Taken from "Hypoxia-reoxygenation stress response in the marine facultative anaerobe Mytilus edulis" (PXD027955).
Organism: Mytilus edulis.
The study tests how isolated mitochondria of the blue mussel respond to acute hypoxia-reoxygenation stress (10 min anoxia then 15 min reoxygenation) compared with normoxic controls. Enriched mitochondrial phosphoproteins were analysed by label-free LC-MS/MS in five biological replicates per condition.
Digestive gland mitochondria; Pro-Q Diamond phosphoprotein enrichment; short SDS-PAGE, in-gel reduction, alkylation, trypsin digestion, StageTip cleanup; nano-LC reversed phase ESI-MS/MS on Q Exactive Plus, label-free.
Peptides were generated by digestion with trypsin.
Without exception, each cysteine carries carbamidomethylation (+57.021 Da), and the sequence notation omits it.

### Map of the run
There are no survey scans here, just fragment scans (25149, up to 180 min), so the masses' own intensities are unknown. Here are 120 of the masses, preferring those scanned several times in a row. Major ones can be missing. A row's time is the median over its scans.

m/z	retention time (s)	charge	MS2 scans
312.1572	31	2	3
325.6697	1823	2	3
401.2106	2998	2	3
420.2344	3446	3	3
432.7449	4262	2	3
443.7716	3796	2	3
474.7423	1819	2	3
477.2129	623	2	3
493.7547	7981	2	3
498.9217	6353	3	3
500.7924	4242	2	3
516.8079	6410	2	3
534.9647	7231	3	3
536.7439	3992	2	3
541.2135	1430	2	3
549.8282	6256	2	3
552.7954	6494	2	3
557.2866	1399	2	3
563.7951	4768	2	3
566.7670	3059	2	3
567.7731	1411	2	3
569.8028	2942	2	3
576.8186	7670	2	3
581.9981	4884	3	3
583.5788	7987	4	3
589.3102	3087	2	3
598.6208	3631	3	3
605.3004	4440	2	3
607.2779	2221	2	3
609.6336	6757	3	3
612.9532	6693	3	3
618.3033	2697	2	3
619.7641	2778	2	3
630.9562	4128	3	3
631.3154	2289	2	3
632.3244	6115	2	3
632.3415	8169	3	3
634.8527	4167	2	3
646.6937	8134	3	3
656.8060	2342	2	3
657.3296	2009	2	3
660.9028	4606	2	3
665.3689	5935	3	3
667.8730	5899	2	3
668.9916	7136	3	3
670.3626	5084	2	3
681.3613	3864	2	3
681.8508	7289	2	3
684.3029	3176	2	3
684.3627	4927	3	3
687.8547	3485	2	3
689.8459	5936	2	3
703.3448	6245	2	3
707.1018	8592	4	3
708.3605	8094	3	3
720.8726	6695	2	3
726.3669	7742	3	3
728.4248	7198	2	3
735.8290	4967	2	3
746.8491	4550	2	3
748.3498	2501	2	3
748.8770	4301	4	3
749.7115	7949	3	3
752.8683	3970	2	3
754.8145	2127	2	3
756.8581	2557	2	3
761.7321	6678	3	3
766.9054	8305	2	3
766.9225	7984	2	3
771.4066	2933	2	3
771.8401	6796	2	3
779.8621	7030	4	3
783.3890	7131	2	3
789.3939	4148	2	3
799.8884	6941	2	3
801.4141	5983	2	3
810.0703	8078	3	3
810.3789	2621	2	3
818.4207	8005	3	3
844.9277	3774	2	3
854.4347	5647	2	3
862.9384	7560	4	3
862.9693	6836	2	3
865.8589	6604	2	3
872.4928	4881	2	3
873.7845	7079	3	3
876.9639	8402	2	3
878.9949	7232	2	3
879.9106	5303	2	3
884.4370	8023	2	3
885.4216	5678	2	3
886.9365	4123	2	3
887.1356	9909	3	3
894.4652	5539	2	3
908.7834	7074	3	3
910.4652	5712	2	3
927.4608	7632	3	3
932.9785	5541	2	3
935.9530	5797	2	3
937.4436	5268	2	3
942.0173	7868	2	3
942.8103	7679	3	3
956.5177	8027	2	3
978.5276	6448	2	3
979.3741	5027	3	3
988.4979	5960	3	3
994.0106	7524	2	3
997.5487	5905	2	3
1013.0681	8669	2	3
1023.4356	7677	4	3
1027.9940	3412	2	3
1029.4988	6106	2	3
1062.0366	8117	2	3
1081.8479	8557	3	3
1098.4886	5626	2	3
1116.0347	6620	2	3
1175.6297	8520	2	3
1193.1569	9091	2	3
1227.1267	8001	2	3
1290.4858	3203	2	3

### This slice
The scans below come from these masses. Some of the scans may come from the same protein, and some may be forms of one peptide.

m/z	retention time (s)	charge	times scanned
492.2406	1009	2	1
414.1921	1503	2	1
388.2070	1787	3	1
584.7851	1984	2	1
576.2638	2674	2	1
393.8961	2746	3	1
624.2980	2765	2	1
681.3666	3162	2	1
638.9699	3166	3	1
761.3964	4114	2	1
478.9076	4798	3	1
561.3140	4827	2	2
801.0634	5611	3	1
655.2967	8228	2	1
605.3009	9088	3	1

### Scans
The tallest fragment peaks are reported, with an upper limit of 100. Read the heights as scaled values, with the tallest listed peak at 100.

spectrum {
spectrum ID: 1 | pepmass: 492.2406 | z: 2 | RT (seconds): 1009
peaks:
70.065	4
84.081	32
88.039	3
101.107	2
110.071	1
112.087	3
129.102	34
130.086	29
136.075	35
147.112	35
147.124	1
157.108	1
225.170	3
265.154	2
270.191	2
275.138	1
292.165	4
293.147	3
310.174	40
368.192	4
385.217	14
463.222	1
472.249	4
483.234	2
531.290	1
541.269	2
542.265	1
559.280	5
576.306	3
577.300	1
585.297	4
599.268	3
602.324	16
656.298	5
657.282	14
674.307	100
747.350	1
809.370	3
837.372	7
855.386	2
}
Likeliest peptide: RLDSSDYK
Confidence: 0.99
Other possibilities: none found
Protein: P2RX4 (MEDL_50704, A0A8S3U425)
Marked peaks: K-NH3 immonium at 84.08, D immonium at 88.04, K immonium at 101.11, R-NH3 immonium at 112.09, y_1-H2O at 129.10, y_1-NH3 at 130.09, Y immonium at 136.08, y_1 at 147.11, b_2 at 270.19, y_2-H2O at 292.17, y_2-NH3 at 293.15, y_2 at 310.17, b_3-NH3 at 368.19, b_3 at 385.22, b_4 at 472.25, p-H2O 2+ at 483.23, a_5 at 531.29, b_5-H2O at 541.27, b_5 at 559.28, y_5 at 599.27, b_6-H2O at 656.30, b_6-NH3 at 657.28, b_6 at 674.31, y_7-H2O at 809.37, b_7 at 837.37

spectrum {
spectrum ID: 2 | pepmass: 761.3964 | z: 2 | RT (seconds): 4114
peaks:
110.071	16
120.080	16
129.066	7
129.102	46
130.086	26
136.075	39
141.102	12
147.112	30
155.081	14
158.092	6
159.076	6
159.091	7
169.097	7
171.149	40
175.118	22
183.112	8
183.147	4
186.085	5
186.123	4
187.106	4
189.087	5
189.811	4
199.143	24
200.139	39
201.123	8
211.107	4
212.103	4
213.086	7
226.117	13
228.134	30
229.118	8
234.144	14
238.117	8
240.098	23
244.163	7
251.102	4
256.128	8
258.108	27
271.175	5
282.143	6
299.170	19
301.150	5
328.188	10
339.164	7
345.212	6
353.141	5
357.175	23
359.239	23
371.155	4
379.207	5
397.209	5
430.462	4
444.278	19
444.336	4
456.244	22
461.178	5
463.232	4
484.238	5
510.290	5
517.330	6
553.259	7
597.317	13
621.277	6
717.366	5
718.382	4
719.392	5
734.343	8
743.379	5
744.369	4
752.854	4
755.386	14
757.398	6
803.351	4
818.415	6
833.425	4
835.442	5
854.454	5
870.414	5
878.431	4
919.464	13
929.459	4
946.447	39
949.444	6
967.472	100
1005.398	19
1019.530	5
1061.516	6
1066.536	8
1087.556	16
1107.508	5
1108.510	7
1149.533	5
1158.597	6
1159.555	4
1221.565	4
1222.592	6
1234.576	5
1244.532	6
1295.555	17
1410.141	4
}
Likeliest peptide: VVEQVPDSASLYSK
Confidence: 0.99
Other possibilities: none found
Protein: AP3D (MEDL_25984, A0A8S3S041)
Marked peaks: y_1-H2O at 129.10, y_1-NH3 at 130.09, Y immonium at 136.08, y_1 at 147.11, a_2 at 171.15, b_2 at 199.14, y_2 at 234.14, b_3 at 328.19, int. VEQ-H2O at 339.16, int. VEQ at 357.18, int. PDSA at 371.16, y_3 at 397.21, b_4 at 456.24, y_9 2+ at 484.24, y_4 at 510.29, y_5 at 597.32, y_7 at 755.39, y_8 at 870.41, y_9 at 967.47, y_10 at 1066.54

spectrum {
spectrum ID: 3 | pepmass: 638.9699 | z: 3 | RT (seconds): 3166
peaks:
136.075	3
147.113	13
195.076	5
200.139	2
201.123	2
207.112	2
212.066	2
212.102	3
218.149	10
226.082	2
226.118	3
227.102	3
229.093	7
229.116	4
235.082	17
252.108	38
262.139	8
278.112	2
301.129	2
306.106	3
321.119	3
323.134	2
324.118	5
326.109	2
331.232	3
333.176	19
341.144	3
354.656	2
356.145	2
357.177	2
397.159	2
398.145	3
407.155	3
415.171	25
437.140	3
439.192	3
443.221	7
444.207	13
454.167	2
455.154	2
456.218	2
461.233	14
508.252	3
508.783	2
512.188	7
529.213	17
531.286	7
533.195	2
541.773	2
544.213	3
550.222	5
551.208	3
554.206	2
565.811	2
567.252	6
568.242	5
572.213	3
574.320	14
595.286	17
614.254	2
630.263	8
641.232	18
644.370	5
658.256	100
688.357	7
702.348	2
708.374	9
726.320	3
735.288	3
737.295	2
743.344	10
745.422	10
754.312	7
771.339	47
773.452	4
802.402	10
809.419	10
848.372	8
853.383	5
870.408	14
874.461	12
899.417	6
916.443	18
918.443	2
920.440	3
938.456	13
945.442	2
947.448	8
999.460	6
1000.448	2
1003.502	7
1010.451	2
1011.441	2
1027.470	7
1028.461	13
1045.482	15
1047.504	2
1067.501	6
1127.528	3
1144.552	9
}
Likeliest peptide: NHYNEIVENNNLQADK
Confidence: 0.99
Other possibilities: none found
Protein: TFAM (MEDL_12468, A0A8S3QLQ9)
Marked peaks: Y immonium at 136.08, y_1 at 147.11, int. VE-CO at 201.12, int. NN at 229.09, int. VE at 229.12, b_2-NH3 at 235.08, b_2 at 252.11, y_2 at 262.14, int. YN at 278.11, int. HY at 301.13, b_5-NH3 2+ at 321.12, y_3 at 333.18, int. NEI at 357.18, b_3-H2O at 397.16, b_3-NH3 at 398.15, int. YNE at 407.16, b_3 at 415.17, y_4-H2O at 443.22, y_4-NH3 at 444.21, int. NNNL at 456.22, y_4 at 461.23, b_4-NH3 at 512.19, b_4 at 529.21, int. HYNE at 544.21, y_5 at 574.32, a_5 at 630.26, b_5-NH3 at 641.23, b_5 at 658.26, y_6 at 688.36, a_6 at 743.34, b_6-NH3 at 754.31, b_6 at 771.34, y_7 at 802.40, b_7-NH3 at 853.38, b_7 at 870.41, y_8-NH3 at 899.42, y_8 at 916.44, y_9-H2O at 1027.47, y_9-NH3 at 1028.46, y_9 at 1045.48, y_10-NH3 at 1127.53, y_10 at 1144.55
Probably co-isolated: NPEETISSM(+15.99)VR (2+), giving b_2 at 212.10, b_3 at 341.14, y_4 at 508.25, y_5 at 595.29, y_7 at 809.42, y_8 at 938.46, y_9 at 1067.50

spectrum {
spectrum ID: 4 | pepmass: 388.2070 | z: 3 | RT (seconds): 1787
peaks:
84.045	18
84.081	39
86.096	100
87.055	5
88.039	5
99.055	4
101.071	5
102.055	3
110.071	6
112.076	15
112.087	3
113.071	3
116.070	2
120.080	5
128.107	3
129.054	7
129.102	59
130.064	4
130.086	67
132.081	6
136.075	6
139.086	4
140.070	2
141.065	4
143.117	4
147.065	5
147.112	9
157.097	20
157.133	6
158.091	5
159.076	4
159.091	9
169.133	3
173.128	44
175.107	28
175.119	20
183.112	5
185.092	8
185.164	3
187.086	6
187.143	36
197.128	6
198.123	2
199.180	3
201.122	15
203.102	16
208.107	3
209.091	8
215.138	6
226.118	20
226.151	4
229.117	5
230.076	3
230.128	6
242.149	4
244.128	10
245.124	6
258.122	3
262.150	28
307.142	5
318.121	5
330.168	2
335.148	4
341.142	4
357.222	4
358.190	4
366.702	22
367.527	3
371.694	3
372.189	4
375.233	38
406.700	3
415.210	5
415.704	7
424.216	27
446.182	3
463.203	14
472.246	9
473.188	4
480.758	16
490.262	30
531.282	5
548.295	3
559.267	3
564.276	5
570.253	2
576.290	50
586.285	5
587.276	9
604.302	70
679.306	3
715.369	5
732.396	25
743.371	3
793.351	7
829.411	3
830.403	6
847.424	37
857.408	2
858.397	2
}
Likeliest peptide: no confident match

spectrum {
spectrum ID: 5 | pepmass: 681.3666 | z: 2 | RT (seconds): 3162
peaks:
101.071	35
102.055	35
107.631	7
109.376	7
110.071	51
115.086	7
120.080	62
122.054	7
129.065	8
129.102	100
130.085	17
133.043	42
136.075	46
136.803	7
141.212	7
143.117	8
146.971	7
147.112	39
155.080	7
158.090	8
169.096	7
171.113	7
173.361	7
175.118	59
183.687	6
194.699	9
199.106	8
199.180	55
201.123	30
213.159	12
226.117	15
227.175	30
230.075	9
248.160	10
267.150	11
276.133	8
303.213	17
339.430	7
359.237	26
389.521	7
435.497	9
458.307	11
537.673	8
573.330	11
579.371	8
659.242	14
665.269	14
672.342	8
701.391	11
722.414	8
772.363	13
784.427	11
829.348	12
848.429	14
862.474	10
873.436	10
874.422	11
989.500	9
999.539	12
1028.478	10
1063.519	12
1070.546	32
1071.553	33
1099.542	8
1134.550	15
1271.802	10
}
Likeliest peptide: LIASQM(+15.99)QDVAIR selected as M+1
Confidence: 0.99
Other possibilities: none found
Protein: AP3D (MEDL_25984, A0A8S3S041)
Marked peaks: Q immonium at 101.07, y_1-NH3 at 158.09, y_1 at 175.12, a_2 at 199.18, b_2 at 227.18, y_3 at 359.24, y_4 at 458.31, y_5 at 573.33, p-NH3 2+ at 672.34, y_6 at 701.39, y_7-CH4SO at 784.43, y_7 at 848.43, y_9 at 1063.52, y_10 at 1134.55

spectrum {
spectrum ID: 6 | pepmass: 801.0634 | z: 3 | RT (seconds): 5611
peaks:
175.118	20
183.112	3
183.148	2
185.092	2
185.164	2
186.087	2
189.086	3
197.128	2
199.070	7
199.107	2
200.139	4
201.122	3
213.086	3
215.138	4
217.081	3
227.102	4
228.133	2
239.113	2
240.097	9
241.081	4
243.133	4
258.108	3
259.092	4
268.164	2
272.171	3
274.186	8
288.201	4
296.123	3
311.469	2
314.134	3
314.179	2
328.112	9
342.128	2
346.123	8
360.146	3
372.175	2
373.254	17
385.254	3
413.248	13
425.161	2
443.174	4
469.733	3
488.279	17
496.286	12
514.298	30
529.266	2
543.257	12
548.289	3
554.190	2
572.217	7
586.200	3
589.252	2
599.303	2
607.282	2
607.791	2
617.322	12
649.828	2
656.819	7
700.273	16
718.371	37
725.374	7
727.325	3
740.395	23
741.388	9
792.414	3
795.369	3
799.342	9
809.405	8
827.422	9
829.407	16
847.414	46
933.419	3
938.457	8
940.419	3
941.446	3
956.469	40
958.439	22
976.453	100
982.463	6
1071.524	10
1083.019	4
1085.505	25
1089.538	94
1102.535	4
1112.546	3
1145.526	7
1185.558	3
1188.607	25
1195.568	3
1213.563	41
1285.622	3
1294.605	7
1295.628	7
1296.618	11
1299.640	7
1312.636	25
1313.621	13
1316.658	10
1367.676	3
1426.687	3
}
Likeliest peptide: KGQVTPESEEQVIEETEDVVR
Confidence: 0.99
Other possibilities: none found
Protein: BAK (MEDL_66489, A0A8S3VCB8)
Marked peaks: y_1 at 175.12, int. VT-H2O at 183.11, int. GQ at 186.09, int. ES-CO at 189.09, int. ES-H2O at 199.07, int. TP at 199.11, int. QV-CO at 200.14, int. VT at 201.12, int. IE-CO at 215.14, int. ES at 217.08, int. PE at 227.10, int. QV at 228.13, int. EQ-H2O at 240.10, int. EE-H2O at 241.08, int. IE at 243.13, int. EQ at 258.11, int. EE at 259.09, y_2 at 274.19, int. PES-H2O at 296.12, int. PES at 314.13, b_3 at 314.18, int. ESE-H2O at 328.11, int. ESE at 346.12, int. IEE at 372.18, y_3 at 373.25, a_4 at 385.25, b_4 at 413.25, int. PESE at 443.17, b_9-H2O 2+ at 469.73, y_4 at 488.28, b_5-H2O at 496.29, b_5 at 514.30, b_10 2+ at 543.26, int. PESEE at 572.22, b_11 2+ at 607.28, y_5 at 617.32, y_11-H2O 2+ at 649.83, b_12 2+ at 656.82, int. PESEEQ at 700.27, y_6 at 718.37, b_7 at 740.40, b_8-H2O at 809.41, b_8 at 827.42, y_7-H2O at 829.41, y_7 at 847.41, b_9-H2O at 938.46, b_9 at 956.47, y_8-H2O at 958.44, y_8 at 976.45, y_9-H2O at 1071.52, b_10 at 1085.51, y_9 at 1089.54, y_10 at 1188.61, b_11 at 1213.56, y_11-NH3 at 1299.64, b_12 at 1312.64, y_11 at 1316.66

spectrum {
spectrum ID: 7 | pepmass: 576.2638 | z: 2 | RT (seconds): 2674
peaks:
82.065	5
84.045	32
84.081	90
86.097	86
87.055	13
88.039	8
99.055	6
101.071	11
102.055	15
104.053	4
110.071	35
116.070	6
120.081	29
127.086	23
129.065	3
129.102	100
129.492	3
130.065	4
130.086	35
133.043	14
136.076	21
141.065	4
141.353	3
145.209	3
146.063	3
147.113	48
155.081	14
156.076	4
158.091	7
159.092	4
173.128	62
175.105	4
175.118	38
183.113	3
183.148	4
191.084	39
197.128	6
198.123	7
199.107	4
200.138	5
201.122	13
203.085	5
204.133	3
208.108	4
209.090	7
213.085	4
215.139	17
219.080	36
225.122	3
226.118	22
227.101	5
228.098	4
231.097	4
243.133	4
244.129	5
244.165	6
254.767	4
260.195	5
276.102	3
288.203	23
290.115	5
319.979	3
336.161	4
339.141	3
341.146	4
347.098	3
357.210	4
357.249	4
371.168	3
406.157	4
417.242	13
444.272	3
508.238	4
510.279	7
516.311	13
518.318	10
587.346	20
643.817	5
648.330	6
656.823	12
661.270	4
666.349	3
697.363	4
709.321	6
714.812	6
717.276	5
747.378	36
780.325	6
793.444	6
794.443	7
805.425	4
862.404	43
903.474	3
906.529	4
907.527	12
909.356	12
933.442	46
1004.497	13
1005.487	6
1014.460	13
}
Likeliest peptide: M(+15.99)AADCAVELR
Confidence: 0.99
Other possibilities: none found
Protein: DHRS1 (MEDL_67484, A0A8S3VG04)
Marked peaks: E-H2O immonium at 84.05, L/I immonium at 86.10, D immonium at 88.04, E immonium at 102.06, M immonium at 104.05, C(cam) immonium at 133.04, b_2-CH4SO at 155.08, y_1-NH3 at 158.09, y_1 at 175.12, a_2 at 191.08, b_2 at 219.08, b_3-CH4SO at 226.12, y_2 at 288.20, b_3 at 290.12, b_4-CH4SO at 341.15, int. ADC at 347.10, y_3 at 417.24, y_4 at 516.31, y_5 at 587.35, b_7-H2O at 717.28, y_6 at 747.38, y_7 at 862.40, y_8 at 933.44

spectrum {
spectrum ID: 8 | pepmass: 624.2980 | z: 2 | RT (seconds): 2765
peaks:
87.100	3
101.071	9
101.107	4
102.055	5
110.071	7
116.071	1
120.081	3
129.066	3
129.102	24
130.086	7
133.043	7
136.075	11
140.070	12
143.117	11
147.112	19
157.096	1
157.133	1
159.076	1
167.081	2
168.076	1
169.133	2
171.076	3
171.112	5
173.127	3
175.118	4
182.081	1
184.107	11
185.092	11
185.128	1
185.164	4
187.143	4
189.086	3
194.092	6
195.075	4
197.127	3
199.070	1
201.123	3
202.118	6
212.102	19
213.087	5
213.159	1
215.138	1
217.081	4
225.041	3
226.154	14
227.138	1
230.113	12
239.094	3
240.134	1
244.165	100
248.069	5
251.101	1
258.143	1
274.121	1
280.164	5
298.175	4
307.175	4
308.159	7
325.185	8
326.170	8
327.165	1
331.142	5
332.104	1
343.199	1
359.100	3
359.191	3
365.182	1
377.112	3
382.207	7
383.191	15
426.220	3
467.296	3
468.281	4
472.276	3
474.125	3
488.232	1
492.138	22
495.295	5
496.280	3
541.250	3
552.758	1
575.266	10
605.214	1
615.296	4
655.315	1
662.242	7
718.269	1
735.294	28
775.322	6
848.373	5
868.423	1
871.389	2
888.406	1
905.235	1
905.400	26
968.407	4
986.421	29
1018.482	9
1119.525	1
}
Likeliest peptide: QTIGICSEDPK
Confidence: 0.99
Other possibilities: none found
Protein: P2RX4 (MEDL_50704, A0A8S3U425)
Marked peaks: a_1 at 101.07, K immonium at 101.11, E immonium at 102.06, y_1-H2O at 129.10, y_1-NH3 at 130.09, C(cam) immonium at 133.04, int. IG-CO at 143.12, y_1 at 147.11, int. IG at 171.11, int. TI-CO at 187.14, int. SE-CO at 189.09, int. TI-H2O at 197.13, int. SE-H2O at 199.07, a_2 at 202.12, b_2-H2O at 212.10, b_2-NH3 at 213.09, int. TI at 215.14, int. SE at 217.08, y_2-H2O at 226.15, y_2-NH3 at 227.14, b_2 at 230.11, y_2 at 244.17, int. CS at 248.07, int. IC at 274.12, b_3-H2O at 325.19, b_3-NH3 at 326.17, int. GIC at 331.14, int. SED at 332.10, b_3 at 343.20, int. CSE-H2O at 359.10, y_3 at 359.19, int. CSE at 377.11, b_4-H2O at 382.21, b_4-NH3 at 383.19, y_4 at 488.23, int. CSED at 492.14, b_5-H2O at 495.30, b_5-NH3 at 496.28, y_5 at 575.27, p-H2O 2+ at 615.30, b_6-H2O at 655.32, y_6-NH3 at 718.27, y_6 at 735.29, y_7 at 848.37, b_8-H2O at 871.39, y_8 at 905.40, b_9-H2O at 986.42, y_9 at 1018.48, y_10 at 1119.53

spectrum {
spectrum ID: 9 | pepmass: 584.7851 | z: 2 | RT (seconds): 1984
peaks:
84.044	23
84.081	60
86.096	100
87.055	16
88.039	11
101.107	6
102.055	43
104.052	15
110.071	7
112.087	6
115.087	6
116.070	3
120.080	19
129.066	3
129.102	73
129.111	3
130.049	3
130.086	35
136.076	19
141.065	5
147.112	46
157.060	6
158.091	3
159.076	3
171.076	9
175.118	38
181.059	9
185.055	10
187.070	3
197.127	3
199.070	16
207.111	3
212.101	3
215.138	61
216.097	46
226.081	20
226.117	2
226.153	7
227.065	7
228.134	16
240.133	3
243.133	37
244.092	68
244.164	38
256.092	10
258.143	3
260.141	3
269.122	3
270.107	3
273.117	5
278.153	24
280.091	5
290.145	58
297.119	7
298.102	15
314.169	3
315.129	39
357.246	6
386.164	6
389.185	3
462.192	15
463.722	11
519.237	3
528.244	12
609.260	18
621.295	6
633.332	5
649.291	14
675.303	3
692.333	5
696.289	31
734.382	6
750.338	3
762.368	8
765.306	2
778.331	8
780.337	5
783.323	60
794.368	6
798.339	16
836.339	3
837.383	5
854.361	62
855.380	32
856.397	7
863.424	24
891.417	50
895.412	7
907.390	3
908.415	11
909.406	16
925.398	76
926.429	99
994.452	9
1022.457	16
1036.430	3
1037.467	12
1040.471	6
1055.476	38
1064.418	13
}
Likeliest peptide: LEAYREEMK
Confidence: 0.99
Other possibilities: none found
Protein: TFAM (MEDL_12468, A0A8S3QLQ9)
Marked peaks: E-H2O immonium at 84.04, K-NH3 immonium at 84.08, L/I immonium at 86.10, K immonium at 101.11, E immonium at 102.06, M immonium at 104.05, R-NH3 immonium at 112.09, y_1-H2O at 129.10, R immonium at 129.11, y_1-NH3 at 130.09, Y immonium at 136.08, y_1 at 147.11, a_2 at 215.14, b_2 at 243.13, y_2-H2O at 260.14, y_2 at 278.15, b_3 at 314.17, y_3-H2O at 389.19, y_7 2+ at 463.72, y_8-H2O 2+ at 519.24, y_8 2+ at 528.24, b_5 at 633.33, y_5-NH3 at 675.30, y_5 at 692.33, a_6 at 734.38, b_6 at 762.37, y_6-H2O at 837.38, a_7 at 863.42, b_7 at 891.42, y_7-NH3 at 909.41, y_7 at 926.43, b_8 at 1022.46, y_8-H2O at 1037.47, y_8 at 1055.48
Probably co-isolated: NEAASSFGDDR (2+), giving y_1 at 175.12, b_2 at 244.09, y_2 at 290.15, b_3 at 315.13, b_4 at 386.16, y_4 at 462.19, y_5 at 609.26, y_6 at 696.29, y_7 at 783.32, y_8 at 854.36, y_9 at 925.40

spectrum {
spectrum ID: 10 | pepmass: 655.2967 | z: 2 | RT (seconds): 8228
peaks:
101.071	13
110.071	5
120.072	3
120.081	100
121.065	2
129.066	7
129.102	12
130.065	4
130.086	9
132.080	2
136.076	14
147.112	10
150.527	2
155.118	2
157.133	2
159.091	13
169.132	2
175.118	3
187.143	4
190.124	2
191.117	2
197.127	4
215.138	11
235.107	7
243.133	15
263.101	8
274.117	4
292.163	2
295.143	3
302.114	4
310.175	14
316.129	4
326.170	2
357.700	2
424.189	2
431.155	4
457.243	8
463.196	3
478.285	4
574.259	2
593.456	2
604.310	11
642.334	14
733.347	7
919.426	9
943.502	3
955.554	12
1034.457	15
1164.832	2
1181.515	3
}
Likeliest peptide: GAFDWEFFYK
Confidence: 0.99
Other possibilities: none found
Protein: Polypeptide N-acetylgalactosaminyltransferase (MEDL_68085, A0A8S3VJ61)
Marked peaks: a_2 at 101.07, F immonium at 120.08, b_2 at 129.07, y_1-H2O at 129.10, y_1-NH3 at 130.09, Y immonium at 136.08, y_1 at 147.11, W immonium at 159.09, int. FD-CO at 235.11, int. FD at 263.10, int. DW-CO at 274.12, y_2-H2O at 292.16, int. FF at 295.14, int. DW at 302.11, y_2 at 310.18, int. WE at 316.13, int. DWE at 431.16, y_3 at 457.24, int. WEF at 463.20, y_4 at 604.31, y_5 at 733.35, y_6 at 919.43, y_7 at 1034.46, y_8 at 1181.52

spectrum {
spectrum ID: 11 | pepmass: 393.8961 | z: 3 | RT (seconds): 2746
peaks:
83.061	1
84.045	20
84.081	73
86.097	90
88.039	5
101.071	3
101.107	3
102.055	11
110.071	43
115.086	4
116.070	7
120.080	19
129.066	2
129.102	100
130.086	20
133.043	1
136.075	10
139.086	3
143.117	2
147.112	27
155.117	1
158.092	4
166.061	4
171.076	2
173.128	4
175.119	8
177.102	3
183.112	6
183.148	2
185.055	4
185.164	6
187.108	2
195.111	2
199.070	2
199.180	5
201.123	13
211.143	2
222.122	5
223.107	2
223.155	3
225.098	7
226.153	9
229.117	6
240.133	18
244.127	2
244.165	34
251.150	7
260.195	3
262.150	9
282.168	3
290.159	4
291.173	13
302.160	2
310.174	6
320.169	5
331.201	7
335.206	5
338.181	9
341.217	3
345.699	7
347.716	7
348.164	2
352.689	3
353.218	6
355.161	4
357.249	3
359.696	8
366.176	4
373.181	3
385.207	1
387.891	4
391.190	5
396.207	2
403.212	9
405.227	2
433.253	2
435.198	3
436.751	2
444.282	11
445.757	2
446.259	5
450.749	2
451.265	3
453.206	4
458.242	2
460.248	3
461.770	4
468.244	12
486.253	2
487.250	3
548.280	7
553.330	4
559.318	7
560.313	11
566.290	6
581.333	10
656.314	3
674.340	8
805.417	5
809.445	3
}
Likeliest peptide: EKIDIHSLPK
Confidence: 0.99
Other possibilities: none found
Protein: TFAM (MEDL_12468, A0A8S3QLQ9)
Marked peaks: E-H2O immonium at 84.05, K-NH3 immonium at 84.08, L/I immonium at 86.10, D immonium at 88.04, K immonium at 101.11, a_1 at 102.06, H immonium at 110.07, y_1-H2O at 129.10, y_1-NH3 at 130.09, y_1 at 147.11, y_2-H2O at 226.15, b_2-H2O at 240.13, y_2 at 244.17, y_5-H2O 2+ at 282.17, y_5 2+ at 291.17, int. IHS-H2O at 320.17, int. IHS at 338.18, y_6 2+ at 347.72, b_3-H2O at 353.22, y_3 at 357.25, b_6-H2O 2+ at 359.70, int. DIH at 366.18, p-H2O 3+ at 387.89, b_7-H2O 2+ at 403.21, y_7 2+ at 405.23, y_4 at 444.28, int. IHSL at 451.27, int. DIHS at 453.21, b_8-NH3 2+ at 460.25, y_8 2+ at 461.77, b_4-H2O at 468.24, b_4 at 486.25, y_5 at 581.33, b_7-H2O at 805.42, y_7 at 809.45

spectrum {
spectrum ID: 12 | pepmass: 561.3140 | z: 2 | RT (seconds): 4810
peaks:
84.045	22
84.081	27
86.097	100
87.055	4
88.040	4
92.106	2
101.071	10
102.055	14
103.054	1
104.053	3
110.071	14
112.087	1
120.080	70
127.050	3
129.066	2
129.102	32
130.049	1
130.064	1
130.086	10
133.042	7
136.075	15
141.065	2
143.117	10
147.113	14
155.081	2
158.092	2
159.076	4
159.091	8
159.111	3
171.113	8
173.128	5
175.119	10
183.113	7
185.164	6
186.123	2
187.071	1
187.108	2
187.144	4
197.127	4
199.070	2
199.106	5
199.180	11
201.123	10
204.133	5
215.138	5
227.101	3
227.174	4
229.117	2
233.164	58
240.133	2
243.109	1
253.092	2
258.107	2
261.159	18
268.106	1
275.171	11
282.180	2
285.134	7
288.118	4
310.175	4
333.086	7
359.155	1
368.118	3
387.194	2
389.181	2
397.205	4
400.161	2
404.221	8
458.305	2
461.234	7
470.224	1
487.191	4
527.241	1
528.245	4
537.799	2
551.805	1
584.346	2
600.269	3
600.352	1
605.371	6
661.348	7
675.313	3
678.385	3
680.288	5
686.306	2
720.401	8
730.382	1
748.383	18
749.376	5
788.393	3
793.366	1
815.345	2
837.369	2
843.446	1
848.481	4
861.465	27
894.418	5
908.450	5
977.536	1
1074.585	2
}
Likeliest peptide: FILSVTGEAGK
Confidence: 0.99
Other possibilities: none found
Protein: P2RX4 (MEDL_50704, A0A8S3U425)
Marked peaks: E-H2O immonium at 84.05, K-NH3 immonium at 84.08, L/I immonium at 86.10, int. AG-CO at 101.07, E immonium at 102.06, F immonium at 120.08, int. AG at 129.07, y_1-H2O at 129.10, y_1-NH3 at 130.09, int. TG-H2O at 141.07, y_1 at 147.11, int. TG at 159.08, int. LS-CO at 173.13, int. LS-H2O at 183.11, y_2-H2O at 186.12, int. GE at 187.07, y_2-NH3 at 187.11, int. IL-CO at 199.18, int. LS at 201.12, y_2 at 204.13, int. IL at 227.17, a_2 at 233.16, int. GEA at 258.11, b_2 at 261.16, y_3 at 275.17, int. TGE at 288.12, int. TGEA at 359.16, y_5 at 461.23, y_7 at 661.35, y_8 at 748.38, y_9-H2O at 843.45, y_9 at 861.47

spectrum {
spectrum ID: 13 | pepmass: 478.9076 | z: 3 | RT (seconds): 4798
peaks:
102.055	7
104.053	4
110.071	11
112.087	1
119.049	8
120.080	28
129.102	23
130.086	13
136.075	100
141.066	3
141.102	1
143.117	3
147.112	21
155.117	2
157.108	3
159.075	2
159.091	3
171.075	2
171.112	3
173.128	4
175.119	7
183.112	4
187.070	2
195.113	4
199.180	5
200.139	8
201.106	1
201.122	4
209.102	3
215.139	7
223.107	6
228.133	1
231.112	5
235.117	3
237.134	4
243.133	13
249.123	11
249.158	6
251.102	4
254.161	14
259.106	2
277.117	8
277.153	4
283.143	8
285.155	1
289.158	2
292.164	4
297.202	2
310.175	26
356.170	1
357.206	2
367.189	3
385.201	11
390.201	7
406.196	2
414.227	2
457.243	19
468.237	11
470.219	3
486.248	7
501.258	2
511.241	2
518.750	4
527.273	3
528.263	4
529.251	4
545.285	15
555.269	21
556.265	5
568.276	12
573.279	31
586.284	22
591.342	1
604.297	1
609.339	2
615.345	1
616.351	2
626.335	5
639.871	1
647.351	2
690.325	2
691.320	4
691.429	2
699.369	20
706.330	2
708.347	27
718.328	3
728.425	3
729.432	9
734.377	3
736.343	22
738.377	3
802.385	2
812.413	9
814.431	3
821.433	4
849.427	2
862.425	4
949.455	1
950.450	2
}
Likeliest peptide: RPMTSYLEFYK
Confidence: 0.99
Other possibilities: none found
Protein: TFAM (MEDL_12468, A0A8S3QLQ9)
Marked peaks: E immonium at 102.06, M immonium at 104.05, R-NH3 immonium at 112.09, F immonium at 120.08, y_1-H2O at 129.10, y_1-NH3 at 130.09, Y immonium at 136.08, y_1 at 147.11, int. LE-CO at 215.14, int. SY-CO at 223.11, b_4-NH3 2+ at 235.12, b_2-NH3 at 237.13, int. LE at 243.13, int. EF-CO at 249.12, int. YL-CO at 249.16, int. SY at 251.10, b_2 at 254.16, int. EF-H2O at 259.11, int. EF at 277.12, int. YL at 277.15, y_2-H2O at 292.16, y_2 at 310.18, a_3 at 357.21, b_3-H2O at 367.19, b_3 at 385.20, int. LEF at 390.20, int. YLE at 406.20, y_3 at 457.24, b_4-H2O at 468.24, b_4 at 486.25, a_5 at 545.29, b_5-H2O at 555.27, y_4-H2O at 568.28, b_5 at 573.28, y_4 at 586.28, y_5 at 699.37, a_6 at 708.35, b_6-H2O at 718.33, b_6 at 736.34, a_7 at 821.43, b_7 at 849.43, y_6 at 862.43

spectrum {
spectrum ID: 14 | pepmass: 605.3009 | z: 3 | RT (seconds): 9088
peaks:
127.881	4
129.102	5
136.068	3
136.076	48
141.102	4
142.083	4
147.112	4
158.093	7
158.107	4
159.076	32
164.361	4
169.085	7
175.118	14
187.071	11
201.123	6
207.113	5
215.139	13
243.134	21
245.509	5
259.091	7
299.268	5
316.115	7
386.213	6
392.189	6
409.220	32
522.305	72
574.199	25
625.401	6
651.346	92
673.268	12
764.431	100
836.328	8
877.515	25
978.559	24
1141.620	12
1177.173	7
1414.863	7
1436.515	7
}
Likeliest peptide: DAEEEVYTILELYAR
Confidence: 0.99
Other possibilities: none found
Protein: Glutamyl-tRNA synthetase (MEDL_8196, A0A8S3Q950)
Marked peaks: Y immonium at 136.08, y_1-NH3 at 158.09, a_2 at 159.08, y_1 at 175.12, b_2 at 187.07, int. TI at 215.14, int. LE at 243.13, int. EE at 259.09, b_3 at 316.12, y_3-NH3 at 392.19, y_3 at 409.22, y_4 at 522.31, b_5 at 574.20, y_5 at 651.35, b_6 at 673.27, y_6 at 764.43, b_7 at 836.33, y_7 at 877.52, y_8 at 978.56, y_9 at 1141.62

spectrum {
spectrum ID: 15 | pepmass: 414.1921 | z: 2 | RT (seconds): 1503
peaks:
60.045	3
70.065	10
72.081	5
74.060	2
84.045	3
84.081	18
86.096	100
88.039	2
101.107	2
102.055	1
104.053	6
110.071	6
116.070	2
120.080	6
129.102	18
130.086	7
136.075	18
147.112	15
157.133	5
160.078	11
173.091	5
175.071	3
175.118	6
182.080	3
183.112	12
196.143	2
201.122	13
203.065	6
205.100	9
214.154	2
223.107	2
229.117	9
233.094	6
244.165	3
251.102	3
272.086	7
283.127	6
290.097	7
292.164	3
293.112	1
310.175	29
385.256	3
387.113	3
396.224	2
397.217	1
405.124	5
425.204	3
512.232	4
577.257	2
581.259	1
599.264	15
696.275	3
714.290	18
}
Compared with scan 1, the neutral mass is about 156.10 Da lighter. The peaks in common include scan 1's y_1, y_2 and y_5. Moved by the same mass: scan 1's b_3 to 229.12 (b_2 here).
Likeliest peptide: LDSSDYK
Confidence: 0.99
Other possibilities: none found
Protein: P2RX4 (MEDL_50704, A0A8S3U425)
Marked peaks: S immonium at 60.05, K-NH3 immonium at 84.08, L/I immonium at 86.10, D immonium at 88.04, K immonium at 101.11, y_1-H2O at 129.10, y_1-NH3 at 130.09, Y immonium at 136.08, y_1 at 147.11, int. SS at 175.07, a_2 at 201.12, int. DS at 203.07, b_2 at 229.12, int. DSS-H2O at 272.09, int. DSS at 290.10, y_2-H2O at 292.16, y_2 at 310.18, int. DSSD at 405.12, y_3 at 425.20, y_4 at 512.23, y_5-H2O at 581.26, y_5 at 599.26, y_6-H2O at 696.28, y_6 at 714.29

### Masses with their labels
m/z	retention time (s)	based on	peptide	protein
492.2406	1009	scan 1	RLDSSDYK	P2RX4 (A0A8S3U425)
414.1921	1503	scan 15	LDSSDYK	P2RX4 (A0A8S3U425)
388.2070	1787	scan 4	unassigned	-
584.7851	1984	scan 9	LEAYREEMK	TFAM (A0A8S3QLQ9)
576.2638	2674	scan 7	M(+15.99)AADCAVELR	DHRS1 (A0A8S3VG04)
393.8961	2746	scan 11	EKIDIHSLPK	TFAM (A0A8S3QLQ9)
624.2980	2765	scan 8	QTIGICSEDPK	P2RX4 (A0A8S3U425)
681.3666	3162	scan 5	LIASQM(+15.99)QDVAIR selected as M+1	AP3D (A0A8S3S041)
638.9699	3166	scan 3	NHYNEIVENNNLQADK	TFAM (A0A8S3QLQ9)
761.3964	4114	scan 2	VVEQVPDSASLYSK	AP3D (A0A8S3S041)
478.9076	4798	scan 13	RPMTSYLEFYK	TFAM (A0A8S3QLQ9)
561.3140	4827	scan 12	FILSVTGEAGK	P2RX4 (A0A8S3U425)
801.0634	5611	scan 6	KGQVTPESEEQVIEETEDVVR	BAK (A0A8S3VCB8)
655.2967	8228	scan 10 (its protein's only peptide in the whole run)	GAFDWEFFYK	Polypeptide N-acetylgalactosaminyltransferase (A0A8S3VJ61) (rests on one peptide)
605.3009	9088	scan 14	DAEEEVYTILELYAR	Glutamyl-tRNA synthetase (A0A8S3Q950)

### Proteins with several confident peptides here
- Scans 1, 8, 12 and 15: 4 peptides of P2RX4 (MEDL_50704, A0A8S3U425). These scans cover residues 114-124, 285-292 and 323-333 of its 408 residues.
- Scans 2 and 5: 2 peptides of AP3D (MEDL_25984, A0A8S3S041). These scans cover residues 435-446 and 1183-1196 of its 1238 residues.
- Scans 3, 9, 11 and 13: 4 peptides of TFAM (MEDL_12468, A0A8S3QLQ9). These scans cover residues 43-52, 56-82 and 115-123 of its 273 residues.